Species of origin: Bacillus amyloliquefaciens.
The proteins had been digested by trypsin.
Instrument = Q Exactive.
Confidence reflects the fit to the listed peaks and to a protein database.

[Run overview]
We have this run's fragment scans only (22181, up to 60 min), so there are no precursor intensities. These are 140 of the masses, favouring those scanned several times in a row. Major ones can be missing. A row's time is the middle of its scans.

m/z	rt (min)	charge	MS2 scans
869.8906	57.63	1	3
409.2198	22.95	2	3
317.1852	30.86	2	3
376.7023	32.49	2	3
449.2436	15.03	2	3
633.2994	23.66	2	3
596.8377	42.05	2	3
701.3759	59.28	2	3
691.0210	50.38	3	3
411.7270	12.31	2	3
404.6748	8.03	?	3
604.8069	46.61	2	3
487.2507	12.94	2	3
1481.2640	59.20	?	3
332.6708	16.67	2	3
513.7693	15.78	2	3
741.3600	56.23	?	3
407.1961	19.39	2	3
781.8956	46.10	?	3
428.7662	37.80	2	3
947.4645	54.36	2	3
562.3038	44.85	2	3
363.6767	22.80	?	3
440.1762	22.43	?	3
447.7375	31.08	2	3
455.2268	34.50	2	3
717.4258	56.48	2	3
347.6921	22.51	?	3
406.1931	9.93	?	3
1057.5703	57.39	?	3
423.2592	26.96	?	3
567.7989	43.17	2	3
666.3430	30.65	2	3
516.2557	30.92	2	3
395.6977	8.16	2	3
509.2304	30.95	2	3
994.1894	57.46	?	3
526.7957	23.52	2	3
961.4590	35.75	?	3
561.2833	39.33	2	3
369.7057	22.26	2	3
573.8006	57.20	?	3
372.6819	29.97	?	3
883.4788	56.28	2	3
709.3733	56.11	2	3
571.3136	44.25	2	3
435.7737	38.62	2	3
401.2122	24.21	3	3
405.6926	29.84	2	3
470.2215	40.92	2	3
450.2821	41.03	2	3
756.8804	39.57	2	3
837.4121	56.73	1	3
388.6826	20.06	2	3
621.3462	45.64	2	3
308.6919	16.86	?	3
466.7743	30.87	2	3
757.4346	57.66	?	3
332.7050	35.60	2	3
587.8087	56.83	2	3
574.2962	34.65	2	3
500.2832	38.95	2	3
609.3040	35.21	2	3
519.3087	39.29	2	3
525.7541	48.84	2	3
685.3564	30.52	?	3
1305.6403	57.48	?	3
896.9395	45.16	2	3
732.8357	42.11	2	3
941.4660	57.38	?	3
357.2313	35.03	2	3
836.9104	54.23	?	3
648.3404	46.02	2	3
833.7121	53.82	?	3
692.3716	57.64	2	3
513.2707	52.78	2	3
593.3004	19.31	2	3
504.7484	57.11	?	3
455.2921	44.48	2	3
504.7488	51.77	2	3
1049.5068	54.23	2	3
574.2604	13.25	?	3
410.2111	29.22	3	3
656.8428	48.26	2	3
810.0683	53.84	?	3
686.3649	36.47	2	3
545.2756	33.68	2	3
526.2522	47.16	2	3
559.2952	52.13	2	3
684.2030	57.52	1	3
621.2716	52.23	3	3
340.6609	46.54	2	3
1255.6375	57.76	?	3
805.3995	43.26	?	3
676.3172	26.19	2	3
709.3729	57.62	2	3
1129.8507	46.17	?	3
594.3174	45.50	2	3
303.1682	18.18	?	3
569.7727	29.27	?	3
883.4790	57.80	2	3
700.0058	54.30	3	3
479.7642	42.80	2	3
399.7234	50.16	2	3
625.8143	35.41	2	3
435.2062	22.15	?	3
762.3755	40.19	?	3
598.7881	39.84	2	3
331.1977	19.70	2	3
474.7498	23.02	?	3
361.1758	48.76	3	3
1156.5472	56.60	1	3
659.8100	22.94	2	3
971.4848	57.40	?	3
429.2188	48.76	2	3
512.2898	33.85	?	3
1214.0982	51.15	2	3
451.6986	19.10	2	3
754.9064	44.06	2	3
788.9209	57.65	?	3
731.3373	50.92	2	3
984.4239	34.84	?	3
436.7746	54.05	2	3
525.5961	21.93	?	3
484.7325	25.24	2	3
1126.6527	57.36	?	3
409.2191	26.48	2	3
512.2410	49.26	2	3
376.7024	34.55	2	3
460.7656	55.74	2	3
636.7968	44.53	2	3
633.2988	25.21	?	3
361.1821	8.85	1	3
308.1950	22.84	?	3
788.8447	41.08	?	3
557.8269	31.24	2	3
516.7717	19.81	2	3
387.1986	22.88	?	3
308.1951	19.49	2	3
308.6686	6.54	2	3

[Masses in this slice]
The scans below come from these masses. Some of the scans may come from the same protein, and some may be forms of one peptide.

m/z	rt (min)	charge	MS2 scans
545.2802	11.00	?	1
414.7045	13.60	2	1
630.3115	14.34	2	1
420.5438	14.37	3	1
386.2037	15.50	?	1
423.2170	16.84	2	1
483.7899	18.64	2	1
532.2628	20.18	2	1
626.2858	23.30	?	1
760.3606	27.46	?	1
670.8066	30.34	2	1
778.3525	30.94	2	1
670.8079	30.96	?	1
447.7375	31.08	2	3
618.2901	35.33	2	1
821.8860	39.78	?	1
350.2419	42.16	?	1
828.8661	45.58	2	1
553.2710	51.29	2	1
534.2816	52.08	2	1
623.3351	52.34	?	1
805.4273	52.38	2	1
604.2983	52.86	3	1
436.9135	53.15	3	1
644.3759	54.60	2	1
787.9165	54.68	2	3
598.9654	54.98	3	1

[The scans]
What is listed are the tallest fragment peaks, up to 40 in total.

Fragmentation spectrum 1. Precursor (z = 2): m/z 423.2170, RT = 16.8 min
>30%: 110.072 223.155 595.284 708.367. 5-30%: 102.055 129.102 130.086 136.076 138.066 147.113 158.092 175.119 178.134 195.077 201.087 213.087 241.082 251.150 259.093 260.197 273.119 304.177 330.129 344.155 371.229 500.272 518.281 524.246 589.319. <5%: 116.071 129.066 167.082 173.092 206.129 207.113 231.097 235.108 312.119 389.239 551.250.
Interpretation: HLAYADR - very high
From: Glutathione hydrolase proenzyme (ggt, A0AAP4DGA4)
Fragment annotation: 110.072 imm(H), 136.076 imm(Y), 158.092 y1-NH3, 175.119 y1, 207.113 int. AY-CO, 223.155 a2, 235.108 int. AY, 251.150 b2, 273.119 y2-NH3, 304.177 b3-H2O, 344.155 y3-NH3, 524.246 y4, 595.284 y5, 708.367 y6

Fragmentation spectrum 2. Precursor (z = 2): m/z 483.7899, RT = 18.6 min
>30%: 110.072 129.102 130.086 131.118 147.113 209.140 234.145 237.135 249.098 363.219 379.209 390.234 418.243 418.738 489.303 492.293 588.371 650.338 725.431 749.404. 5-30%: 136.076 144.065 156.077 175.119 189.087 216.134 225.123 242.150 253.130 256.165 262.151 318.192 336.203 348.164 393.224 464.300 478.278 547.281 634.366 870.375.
Interpretation: IQHVVGVSK - very high
From: Adenylosuccinate synthetase (purA, A0AAP3YDL7)
Fragment annotation: 110.072 imm(H), 129.102 y1-H2O, 130.086 y1-NH3, 147.113 y1, 209.140 int. HV-CO, 216.134 y2-H2O, 225.123 b2-NH3, 234.145 y2, 237.135 int. HV, 242.150 b2, 256.165 int. VVG, 336.203 int. HVV, 363.219 y7++, 379.209 b3, 390.234 y4, 393.224 int. HVVG, 418.243 y8-H2O++, 418.738 y8-NH3++, 478.278 b4, 489.303 y5, 588.371 y6, 634.366 b6, 725.431 y7

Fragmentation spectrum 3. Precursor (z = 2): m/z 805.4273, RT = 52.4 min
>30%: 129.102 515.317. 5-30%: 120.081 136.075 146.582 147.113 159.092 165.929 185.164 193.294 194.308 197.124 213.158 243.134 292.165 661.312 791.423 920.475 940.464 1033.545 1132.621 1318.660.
Interpretation: YKGEVIEEFPASLK - very high
From: Adenylosuccinate synthetase (purA, A0AAP3YDL7)
Fragment annotation: 120.081 imm(F), 129.102 y1-H2O, 136.075 imm(Y), 147.113 y1, 292.165 b2, 515.317 y5, 791.423 y7, 920.475 y8, 1033.545 y9, 1132.621 y10

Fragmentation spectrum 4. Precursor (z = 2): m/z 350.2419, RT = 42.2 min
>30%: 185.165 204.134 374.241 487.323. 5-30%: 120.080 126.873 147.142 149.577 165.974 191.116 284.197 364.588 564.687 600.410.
Interpretation: VLIGLGK - very high
From: SsrA-binding protein (smpB, A0A0D7XU50)
Fragment annotation: 185.165 a2, 204.134 y2, 284.197 int. LIG, 374.241 y4, 487.323 y5, 600.410 y6

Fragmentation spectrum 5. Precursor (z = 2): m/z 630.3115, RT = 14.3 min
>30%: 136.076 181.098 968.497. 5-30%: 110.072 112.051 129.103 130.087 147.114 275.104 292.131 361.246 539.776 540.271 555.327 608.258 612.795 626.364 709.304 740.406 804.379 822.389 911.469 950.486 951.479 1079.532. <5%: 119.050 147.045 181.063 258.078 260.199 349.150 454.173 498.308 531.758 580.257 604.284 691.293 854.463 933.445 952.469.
Interpretation: YQGGNNAGHTIK - very high
From: Adenylosuccinate synthetase (purA, A0AAP3YDL7)
Fragment annotation: 110.072 imm(H), 129.103 y1-H2O, 130.087 y1-NH3, 136.076 imm(Y), 147.114 y1, 260.199 y2, 275.104 b2-NH3, 292.131 b2, 349.150 b3, 361.246 y3, 498.308 y4, 539.776 y11-H2O++, 540.271 y11-NH3++, 555.327 y5, 626.364 y6, 740.406 y7, 854.463 y8, 911.469 y9, 950.486 y10-H2O, 951.479 y10-NH3, 968.497 y10, 1079.532 y11-NH3

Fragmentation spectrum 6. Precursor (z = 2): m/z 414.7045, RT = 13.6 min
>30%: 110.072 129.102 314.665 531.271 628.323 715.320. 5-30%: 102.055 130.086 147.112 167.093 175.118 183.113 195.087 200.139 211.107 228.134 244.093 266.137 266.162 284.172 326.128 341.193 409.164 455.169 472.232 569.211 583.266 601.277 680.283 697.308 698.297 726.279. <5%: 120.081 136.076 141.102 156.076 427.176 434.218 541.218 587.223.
Interpretation: LNEMGHK - very high
From: Glutathione hydrolase proenzyme (ggt, A0AAP4DGA4)
Fragment annotation: 102.055 imm(E), 110.072 imm(H), 129.102 y1-H2O, 130.086 y1-NH3, 147.112 y1, 200.139 a2, 211.107 b2-NH3, 228.134 b2, 266.162 y2-H2O, 284.172 y2, 326.128 int. MGH, 341.193 y3, 455.169 int. EMGH, 472.232 y4, 583.266 y5-H2O, 601.277 y5, 697.308 y6-H2O, 698.297 y6-NH3, 715.320 y6

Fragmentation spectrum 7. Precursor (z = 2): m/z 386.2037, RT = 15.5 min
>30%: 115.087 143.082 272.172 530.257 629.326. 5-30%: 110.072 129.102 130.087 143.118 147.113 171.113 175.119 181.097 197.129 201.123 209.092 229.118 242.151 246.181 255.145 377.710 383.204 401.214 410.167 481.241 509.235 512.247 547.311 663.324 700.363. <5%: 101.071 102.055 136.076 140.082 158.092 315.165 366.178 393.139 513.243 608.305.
Interpretation: AAVEEPR - very high
From: Glutathione hydrolase proenzyme (ggt, A0AAP4DGA4)
Fragment annotation: 102.055 imm(E), 115.087 a2, 143.082 b2, 143.118 int. AV-CO, 158.092 y1-NH3, 171.113 int. AV, 175.119 y1, 201.123 int. VE-CO, 229.118 int. VE, 242.151 b3, 255.145 y2-NH3, 272.172 y2, 315.165 y5++, 383.204 y3-H2O, 401.214 y3, 512.247 y4-H2O, 530.257 y4, 629.326 y5, 700.363 y6

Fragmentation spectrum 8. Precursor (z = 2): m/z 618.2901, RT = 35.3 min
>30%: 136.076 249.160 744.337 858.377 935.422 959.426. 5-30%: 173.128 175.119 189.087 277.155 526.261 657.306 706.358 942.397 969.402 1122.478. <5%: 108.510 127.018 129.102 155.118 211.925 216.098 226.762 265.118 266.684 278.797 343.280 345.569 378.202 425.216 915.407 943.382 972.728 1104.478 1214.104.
Interpretation: IYTNSMTSYR - very high
From: Glutathione hydrolase proenzyme (ggt, A0AAP4DGA4)
Fragment annotation: 136.076 imm(Y), 175.119 y1, 189.087 int. TS, 216.098 int. TN, 249.160 a2, 265.118 int. YT, 277.155 b2, 378.202 b3, 425.216 y3, 526.261 y4, 657.306 y5, 744.337 y6, 858.377 y7, 942.397 y8-NH3, 959.426 y8, 1104.478 y9-H2O, 1122.478 y9

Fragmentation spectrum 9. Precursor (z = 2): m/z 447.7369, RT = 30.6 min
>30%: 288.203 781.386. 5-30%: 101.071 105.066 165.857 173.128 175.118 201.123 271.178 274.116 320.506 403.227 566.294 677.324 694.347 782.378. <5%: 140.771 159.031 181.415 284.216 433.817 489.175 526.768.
Interpretation: LSQYDIR - very high
From: Glutathione hydrolase proenzyme (ggt, A0AAP4DGA4)
Fragment annotation: 101.071 imm(Q), 173.128 a2, 175.118 y1, 201.123 b2, 271.178 y2-NH3, 288.203 y2, 403.227 y3, 566.294 y4, 677.324 y5-NH3, 694.347 y5, 781.386 y6

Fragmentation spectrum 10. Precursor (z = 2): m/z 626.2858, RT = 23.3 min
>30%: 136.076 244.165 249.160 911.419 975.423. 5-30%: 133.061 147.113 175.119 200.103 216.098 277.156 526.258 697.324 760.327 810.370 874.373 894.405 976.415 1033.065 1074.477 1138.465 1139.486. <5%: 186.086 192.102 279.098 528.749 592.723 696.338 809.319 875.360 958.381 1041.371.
Relative to scan 8, this peptide measures about 15.99 Da heavier. The peaks in common include scan 8's b2, y1 and y4. Shifted by that mass: scan 8's y6 to 760.327, y7 to 874.373, y8 to 975.423, y9 to 1138.465.
Interpretation: IYTNSM(ox)TSYR - very high
From: Glutathione hydrolase proenzyme (ggt, A0AAP4DGA4)
Fragment annotation: 136.076 imm(Y), 175.119 y1, 216.098 int. TN, 249.160 a2, 277.156 b2, 526.258 y4, 760.327 y6, 810.370 y7-CH4SO, 874.373 y7, 911.419 y8-CH4SO, 958.381 y8-NH3, 975.423 y8, 1138.465 y9

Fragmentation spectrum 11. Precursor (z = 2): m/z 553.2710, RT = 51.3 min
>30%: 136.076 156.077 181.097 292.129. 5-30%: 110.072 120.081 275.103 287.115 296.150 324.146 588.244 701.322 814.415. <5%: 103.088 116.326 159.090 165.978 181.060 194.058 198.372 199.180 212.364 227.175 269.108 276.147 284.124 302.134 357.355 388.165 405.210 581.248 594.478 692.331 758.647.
Interpretation: YQLLAETMH - very high
From: Glutathione hydrolase proenzyme (ggt, A0AAP4DGA4)
Fragment annotation: 110.072 imm(H), 136.076 imm(Y), 156.077 y1, 199.180 int. LL-CO, 227.175 int. LL, 269.108 y2-H2O, 275.103 b2-NH3, 284.124 int. AET-H2O, 287.115 y2, 292.129 b2, 302.134 int. AET, 388.165 y3, 405.210 b3, 588.244 y5, 701.322 y6, 814.415 y7

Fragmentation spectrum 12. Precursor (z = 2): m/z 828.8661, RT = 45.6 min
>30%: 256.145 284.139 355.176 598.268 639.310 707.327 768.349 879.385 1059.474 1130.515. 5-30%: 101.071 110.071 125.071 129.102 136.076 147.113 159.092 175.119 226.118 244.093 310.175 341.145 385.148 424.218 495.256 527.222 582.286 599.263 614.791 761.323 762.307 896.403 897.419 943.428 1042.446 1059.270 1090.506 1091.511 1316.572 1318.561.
Interpretation: AGDPWAYQEGSANYK - very high
From: Glutathione hydrolase proenzyme (ggt, A0AAP4DGA4)
Fragment annotation: 101.071 a2, 129.102 y1-H2O, 136.076 imm(Y), 147.113 y1, 159.092 imm(W), 244.093 b3, 256.145 int. PW-CO, 284.139 int. PW, 310.175 y2, 341.145 b4, 355.176 int. PWA, 424.218 y3, 495.256 y4, 527.222 b5, 582.286 y5, 598.268 b6, 639.310 y6, 707.327 y12++, 761.323 b7, 768.349 y7, 879.385 y8-NH3, 896.403 y8, 1042.446 y9-NH3, 1059.474 y9, 1130.515 y10, 1316.572 y11

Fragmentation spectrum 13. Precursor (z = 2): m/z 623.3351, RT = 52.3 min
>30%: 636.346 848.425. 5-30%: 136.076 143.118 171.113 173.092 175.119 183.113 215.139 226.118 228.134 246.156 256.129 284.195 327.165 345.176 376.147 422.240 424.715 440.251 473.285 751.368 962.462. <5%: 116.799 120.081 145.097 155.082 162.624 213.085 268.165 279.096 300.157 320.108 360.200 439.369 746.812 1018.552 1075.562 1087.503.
Interpretation: GLLNPDYINAR - very high
From: Glutathione hydrolase proenzyme (ggt, A0AAP4DGA4)
Fragment annotation: 136.076 imm(Y), 143.118 a2, 171.113 b2, 175.119 y1, 213.085 int. PD, 228.134 int. LN, 246.156 y2, 279.096 int. DY, 284.195 b3, 360.200 y3, 376.147 int. PDY, 424.715 y7++, 473.285 y4, 636.346 y5, 751.368 y6, 848.425 y7, 962.462 y8, 1075.562 y9

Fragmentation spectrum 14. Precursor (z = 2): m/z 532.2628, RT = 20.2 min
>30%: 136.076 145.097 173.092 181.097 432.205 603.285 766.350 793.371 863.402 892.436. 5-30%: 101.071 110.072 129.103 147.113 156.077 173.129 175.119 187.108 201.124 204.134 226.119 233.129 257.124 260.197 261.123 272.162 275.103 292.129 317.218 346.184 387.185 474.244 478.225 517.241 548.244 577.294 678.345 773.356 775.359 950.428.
Interpretation: ISPYEQGNR - very high
From: SsrA-binding protein (smpB, A0A0D7XU50)
Fragment annotation: 101.071 imm(Q), 136.076 imm(Y), 173.129 a2, 175.119 y1, 201.124 b2, 233.129 int. PY-CO, 261.123 int. PY, 346.184 y3, 432.205 y7++, 474.244 y4, 603.285 y5, 766.350 y6, 775.359 b7, 863.402 y7, 950.428 y8

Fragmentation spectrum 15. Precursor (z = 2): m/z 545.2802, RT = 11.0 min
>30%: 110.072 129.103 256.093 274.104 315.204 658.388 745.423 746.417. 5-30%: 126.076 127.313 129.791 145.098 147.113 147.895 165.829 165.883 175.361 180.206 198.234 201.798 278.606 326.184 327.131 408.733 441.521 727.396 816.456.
Interpretation: GDTASGGTKPAK - high
From: Elongation factor P (efp, A0A9Q3QJ94)
Fragment annotation: 129.103 y1-H2O, 147.113 y1, 256.093 b3-H2O, 274.104 b3, 315.204 y3, 327.131 b4-H2O, 408.733 y9++, 658.388 y7, 745.423 y8, 816.456 y9

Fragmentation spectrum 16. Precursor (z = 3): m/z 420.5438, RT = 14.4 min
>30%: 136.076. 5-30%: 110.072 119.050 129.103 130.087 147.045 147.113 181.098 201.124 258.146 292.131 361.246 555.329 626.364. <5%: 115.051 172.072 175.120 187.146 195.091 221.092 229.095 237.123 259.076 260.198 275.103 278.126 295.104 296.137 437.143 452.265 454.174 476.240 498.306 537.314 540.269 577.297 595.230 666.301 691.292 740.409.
The same neutral mass as scan 5, at another charge and at about the same time. Shared peaks include that scan's b2, y1, y2, y3, y4, y5, y6 and y7.
Interpretation: YQGGNNAGHTIK - very high
From: Adenylosuccinate synthetase (purA, A0AAP3YDL7)
Fragment annotation: 110.072 imm(H), 115.051 int. GG, 129.103 y1-H2O, 130.087 y1-NH3, 136.076 imm(Y), 147.113 y1, 172.072 int. GN, 229.095 int. NN, 260.198 y2, 275.103 b2-NH3, 278.126 int. GHT-H2O, 292.131 b2, 296.137 int. GHT, 361.246 y3, 476.240 y10-NH3++, 498.306 y4, 537.314 y5-H2O, 540.269 y11-NH3++, 555.329 y5, 626.364 y6, 740.409 y7

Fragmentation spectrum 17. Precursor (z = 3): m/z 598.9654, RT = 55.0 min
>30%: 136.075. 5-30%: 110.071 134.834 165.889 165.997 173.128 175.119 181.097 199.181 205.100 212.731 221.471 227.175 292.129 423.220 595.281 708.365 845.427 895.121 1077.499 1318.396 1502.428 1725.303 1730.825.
Against scan 11, the neutral mass is about 689.35 Da heavier. Recurring here: scan 11's b2. Moved by the same mass: that scan's y1 to 845.427 (y7 here), y3 to 1077.499 (y9 here).
Interpretation: YQLLAETMHLAYADR - very high
From: Glutathione hydrolase proenzyme (ggt, A0AAP4DGA4)
Fragment annotation: 110.071 imm(H), 136.075 imm(Y), 175.119 y1, 181.097 y3++, 199.181 int. LL-CO, 227.175 int. LL, 292.129 b2, 423.220 y7++, 595.281 y5, 708.365 y6, 845.427 y7, 1077.499 y9

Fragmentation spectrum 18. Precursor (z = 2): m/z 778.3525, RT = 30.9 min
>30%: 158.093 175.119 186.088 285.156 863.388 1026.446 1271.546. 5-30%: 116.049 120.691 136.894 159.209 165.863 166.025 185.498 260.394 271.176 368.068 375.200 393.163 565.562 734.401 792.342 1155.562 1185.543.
Interpretation: NAVSSAYANSTDAER - very high
From: DUF3813 domain-containing protein (BKP66_04180, A0AAP7TCU1)
Fragment annotation: 158.093 a2, 175.119 y1, 186.088 b2, 285.156 b3, 375.200 y3, 792.342 y7, 863.388 y8, 1026.446 y9, 1271.546 y12

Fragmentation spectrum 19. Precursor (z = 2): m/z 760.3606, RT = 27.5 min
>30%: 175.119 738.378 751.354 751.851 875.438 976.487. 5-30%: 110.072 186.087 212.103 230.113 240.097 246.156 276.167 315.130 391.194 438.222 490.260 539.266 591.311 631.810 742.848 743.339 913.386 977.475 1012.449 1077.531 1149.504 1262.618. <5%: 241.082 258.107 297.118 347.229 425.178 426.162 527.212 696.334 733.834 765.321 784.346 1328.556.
Interpretation: QEGQTTHFTVTDR - very high
From: Glutathione hydrolase proenzyme (ggt, A0AAP4DGA4)
Fragment annotation: 110.072 imm(H), 175.119 y1, 186.087 int. GQ, 230.113 a2, 240.097 b2-H2O, 241.082 b2-NH3, 258.107 b2, 297.118 b3-H2O, 315.130 b3, 391.194 y3, 425.178 b4-H2O, 426.162 b4-NH3, 438.222 y7++, 490.260 y4, 527.212 b5-NH3, 539.266 y9++, 591.311 y5, 631.810 y11++, 696.334 y12++, 738.378 y6, 751.354 parent-H2O++, 751.851 parent-NH3++, 765.321 b7-NH3, 875.438 y7, 976.487 y8, 1012.449 b9-H2O, 1077.531 y9, 1262.618 y11

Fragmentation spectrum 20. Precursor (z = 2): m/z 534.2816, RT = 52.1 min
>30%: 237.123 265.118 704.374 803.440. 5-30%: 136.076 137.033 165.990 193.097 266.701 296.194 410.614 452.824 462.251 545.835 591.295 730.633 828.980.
Interpretation: TYVIEVMGR - very high
From: ATP-dependent 6-phosphofructokinase (pfkA, A0AAP3YC45)
Fragment annotation: 136.076 imm(Y), 237.123 a2, 265.118 b2, 462.251 y4, 591.295 y5, 704.374 y6, 803.440 y7

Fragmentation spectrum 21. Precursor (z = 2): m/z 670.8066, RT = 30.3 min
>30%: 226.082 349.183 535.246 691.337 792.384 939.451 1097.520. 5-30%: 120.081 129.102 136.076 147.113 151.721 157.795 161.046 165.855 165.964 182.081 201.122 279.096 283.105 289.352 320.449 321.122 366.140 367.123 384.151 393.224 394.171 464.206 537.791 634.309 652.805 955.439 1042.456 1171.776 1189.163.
Interpretation: ENGTFTGVADSSR - very high
From: Glutathione hydrolase proenzyme (ggt, A0AAP4DGA4)
Fragment annotation: 120.081 imm(F), 226.082 b2-H2O, 283.105 b3-H2O, 349.183 y3, 384.151 b4-H2O, 464.206 y4, 535.246 y5, 634.309 y6, 691.337 y7, 792.384 y8, 939.451 y9, 1097.520 y11

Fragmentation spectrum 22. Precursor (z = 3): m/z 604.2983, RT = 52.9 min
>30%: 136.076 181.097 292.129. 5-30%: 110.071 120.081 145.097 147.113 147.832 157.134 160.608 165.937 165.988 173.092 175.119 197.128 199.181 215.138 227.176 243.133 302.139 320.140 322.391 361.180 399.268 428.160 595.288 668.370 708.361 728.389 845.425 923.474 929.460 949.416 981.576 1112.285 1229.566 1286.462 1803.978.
Compared with scan 17, the neutral mass is about 16.00 Da heavier. Shared peaks include scan 17's b2, y1, y3++, y5, y6 and y7.
Interpretation: YQLLAETM(ox)HLAYADR - high
From: Glutathione hydrolase proenzyme (ggt, A0AAP4DGA4)
Fragment annotation: 110.071 imm(H), 136.076 imm(Y), 175.119 y1, 181.097 y3++, 199.181 int. LL-CO, 227.176 int. LL, 292.129 b2, 361.180 y3, 595.288 y5, 708.361 y6, 845.425 y7, 949.416 b8-NH3

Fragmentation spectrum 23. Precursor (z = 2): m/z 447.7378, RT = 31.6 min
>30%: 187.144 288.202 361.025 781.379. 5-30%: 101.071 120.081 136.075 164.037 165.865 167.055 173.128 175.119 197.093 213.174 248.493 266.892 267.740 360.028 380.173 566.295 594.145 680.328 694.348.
The same precursor as scan 9. Shared peaks include that scan's y1, y2, y4, y5 and y6.
Interpretation: LSQYDIR - very high
From: Glutathione hydrolase proenzyme (ggt, A0AAP4DGA4)
Fragment annotation: 101.071 imm(Q), 136.075 imm(Y), 173.128 a2, 175.119 y1, 288.202 y2, 566.295 y4, 694.348 y5, 781.379 y6

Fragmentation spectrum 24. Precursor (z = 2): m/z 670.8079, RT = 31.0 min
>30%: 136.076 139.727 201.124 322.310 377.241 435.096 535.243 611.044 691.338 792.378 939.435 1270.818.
The same precursor as scan 21. Recurring here: scan 21's y5, y7, y8 and y9.
Interpretation: ENGTFTGVADSSR - high
From: Glutathione hydrolase proenzyme (ggt, A0AAP4DGA4)
Fragment annotation: 535.243 y5, 691.338 y7, 792.378 y8, 939.435 y9

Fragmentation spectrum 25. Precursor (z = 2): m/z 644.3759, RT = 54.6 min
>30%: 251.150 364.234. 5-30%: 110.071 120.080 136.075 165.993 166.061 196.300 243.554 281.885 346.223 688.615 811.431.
Interpretation: LHLIPSGIFYK - high
From: Adenylosuccinate synthetase (purA, A0AAP3YDL7)
Fragment annotation: 110.071 imm(H), 120.080 imm(F), 136.075 imm(Y), 251.150 b2, 346.223 b3-H2O, 364.234 b3, 811.431 y7

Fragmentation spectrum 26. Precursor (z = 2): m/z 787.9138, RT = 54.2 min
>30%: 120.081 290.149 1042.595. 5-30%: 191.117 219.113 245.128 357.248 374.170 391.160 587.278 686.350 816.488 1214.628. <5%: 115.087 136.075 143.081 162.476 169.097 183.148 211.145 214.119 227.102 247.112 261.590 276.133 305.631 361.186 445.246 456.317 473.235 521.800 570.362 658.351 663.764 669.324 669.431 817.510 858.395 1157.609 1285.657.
Interpretation: AAFAGDPEFVNVPLK - very high
From: Glutathione hydrolase proenzyme (ggt, A0AAP4DGA4)
Fragment annotation: 115.087 a2, 120.081 imm(F), 143.081 b2, 183.148 int. PL-CO, 191.117 int. AF-CO, 211.145 int. PL, 214.119 int. VN, 219.113 int. AF, 227.102 int. PE, 276.133 int. FAG, 290.149 b3, 357.248 y3, 361.186 b4, 374.170 int. PEF, 391.160 int. FAGD, 456.317 y4, 473.235 int. PEFV, 521.800 y9++, 570.362 y5, 587.278 int. PEFVN, 669.431 y6, 686.350 int. PEFVNV, 816.488 y7, 1042.595 y9, 1157.609 y10, 1214.628 y11, 1285.657 y12

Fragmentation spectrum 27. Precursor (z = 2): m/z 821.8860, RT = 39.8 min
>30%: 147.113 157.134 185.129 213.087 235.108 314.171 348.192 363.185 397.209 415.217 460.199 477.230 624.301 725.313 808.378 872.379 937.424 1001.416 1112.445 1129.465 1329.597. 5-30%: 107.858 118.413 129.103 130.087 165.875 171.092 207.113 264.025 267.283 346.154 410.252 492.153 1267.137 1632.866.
Interpretation: LAETVQEFGGSM(ox)TEK - very high
From: Glutathione hydrolase proenzyme (ggt, A0AAP4DGA4)
Fragment annotation: 129.103 y1-H2O, 130.087 y1-NH3, 147.113 y1, 157.134 a2, 185.129 b2, 314.171 b3, 397.209 b4-H2O, 415.217 b4, 725.313 y7, 808.378 y8-CH4SO, 872.379 y8, 937.424 y9-CH4SO, 1001.416 y9, 1112.445 y10-NH3, 1329.597 y12

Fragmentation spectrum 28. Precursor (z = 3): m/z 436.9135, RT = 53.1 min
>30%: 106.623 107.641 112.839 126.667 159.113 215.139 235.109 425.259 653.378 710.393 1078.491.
Interpretation: LELGSVGDIIHR - moderate
From: ATP-dependent 6-phosphofructokinase (pfkA, A0AAP3YC45), if the peptide is right
Fragment annotation: 215.139 a2, 425.259 y3, 653.378 y5, 710.393 y6

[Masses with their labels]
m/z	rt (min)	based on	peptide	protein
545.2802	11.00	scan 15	GDTASGGTKPAK	efp
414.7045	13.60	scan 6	LNEMGHK	ggt
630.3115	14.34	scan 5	YQGGNNAGHTIK	purA
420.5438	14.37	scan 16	YQGGNNAGHTIK	purA
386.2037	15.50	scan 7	AAVEEPR	ggt
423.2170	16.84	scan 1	HLAYADR	ggt
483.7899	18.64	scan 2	IQHVVGVSK	purA
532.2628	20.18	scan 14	ISPYEQGNR	smpB
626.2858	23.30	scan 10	IYTNSM(ox)TSYR	ggt
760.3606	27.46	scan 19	QEGQTTHFTVTDR	ggt
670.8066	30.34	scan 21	ENGTFTGVADSSR	ggt
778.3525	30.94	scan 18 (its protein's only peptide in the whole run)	NAVSSAYANSTDAER	DUF3813 domain-containing protein (A0AAP7TCU1) (rests on one peptide)
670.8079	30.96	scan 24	ENGTFTGVADSSR	ggt
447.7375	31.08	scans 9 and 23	LSQYDIR	ggt
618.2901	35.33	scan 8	IYTNSMTSYR	ggt
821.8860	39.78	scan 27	LAETVQEFGGSM(ox)TEK	ggt
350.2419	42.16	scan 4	VLIGLGK	smpB
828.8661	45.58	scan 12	AGDPWAYQEGSANYK	ggt
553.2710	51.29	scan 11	YQLLAETMH	ggt
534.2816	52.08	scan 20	TYVIEVMGR	pfkA
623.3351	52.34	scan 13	GLLNPDYINAR	ggt
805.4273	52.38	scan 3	YKGEVIEEFPASLK	purA
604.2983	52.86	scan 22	YQLLAETM(ox)HLAYADR	ggt
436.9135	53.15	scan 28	LELGSVGDIIHR (uncertain)	pfkA, if the peptide is right
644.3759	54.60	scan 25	LHLIPSGIFYK	purA
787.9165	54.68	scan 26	AAFAGDPEFVNVPLK	ggt
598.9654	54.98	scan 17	YQLLAETMHLAYADR	ggt

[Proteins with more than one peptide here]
- Scans 1, 6, 7, 8, 9, 10, 11, 12, 13, 17, 19, 21, 22, 23, 24, 26 and 27: 13 peptides of Glutathione hydrolase proenzyme (ggt, A0AAP4DGA4). These scans cover residues 251-265, 312-318, 323-363, 378-392, 401-413, 511-527, 540-546 and 565-577 of its 591 residues.
- Scans 2, 3, 5, 16 and 25: 4 peptides of Adenylosuccinate synthetase (purA, A0AAP3YDL7). These scans cover residues 33-44, 52-62, 258-266 and 348-361 of its 430 residues.
- Scans 4 and 14: 2 peptides of SsrA-binding protein (smpB, A0A0D7XU50). These scans cover residues 65-73 and 119-125 of its 156 residues.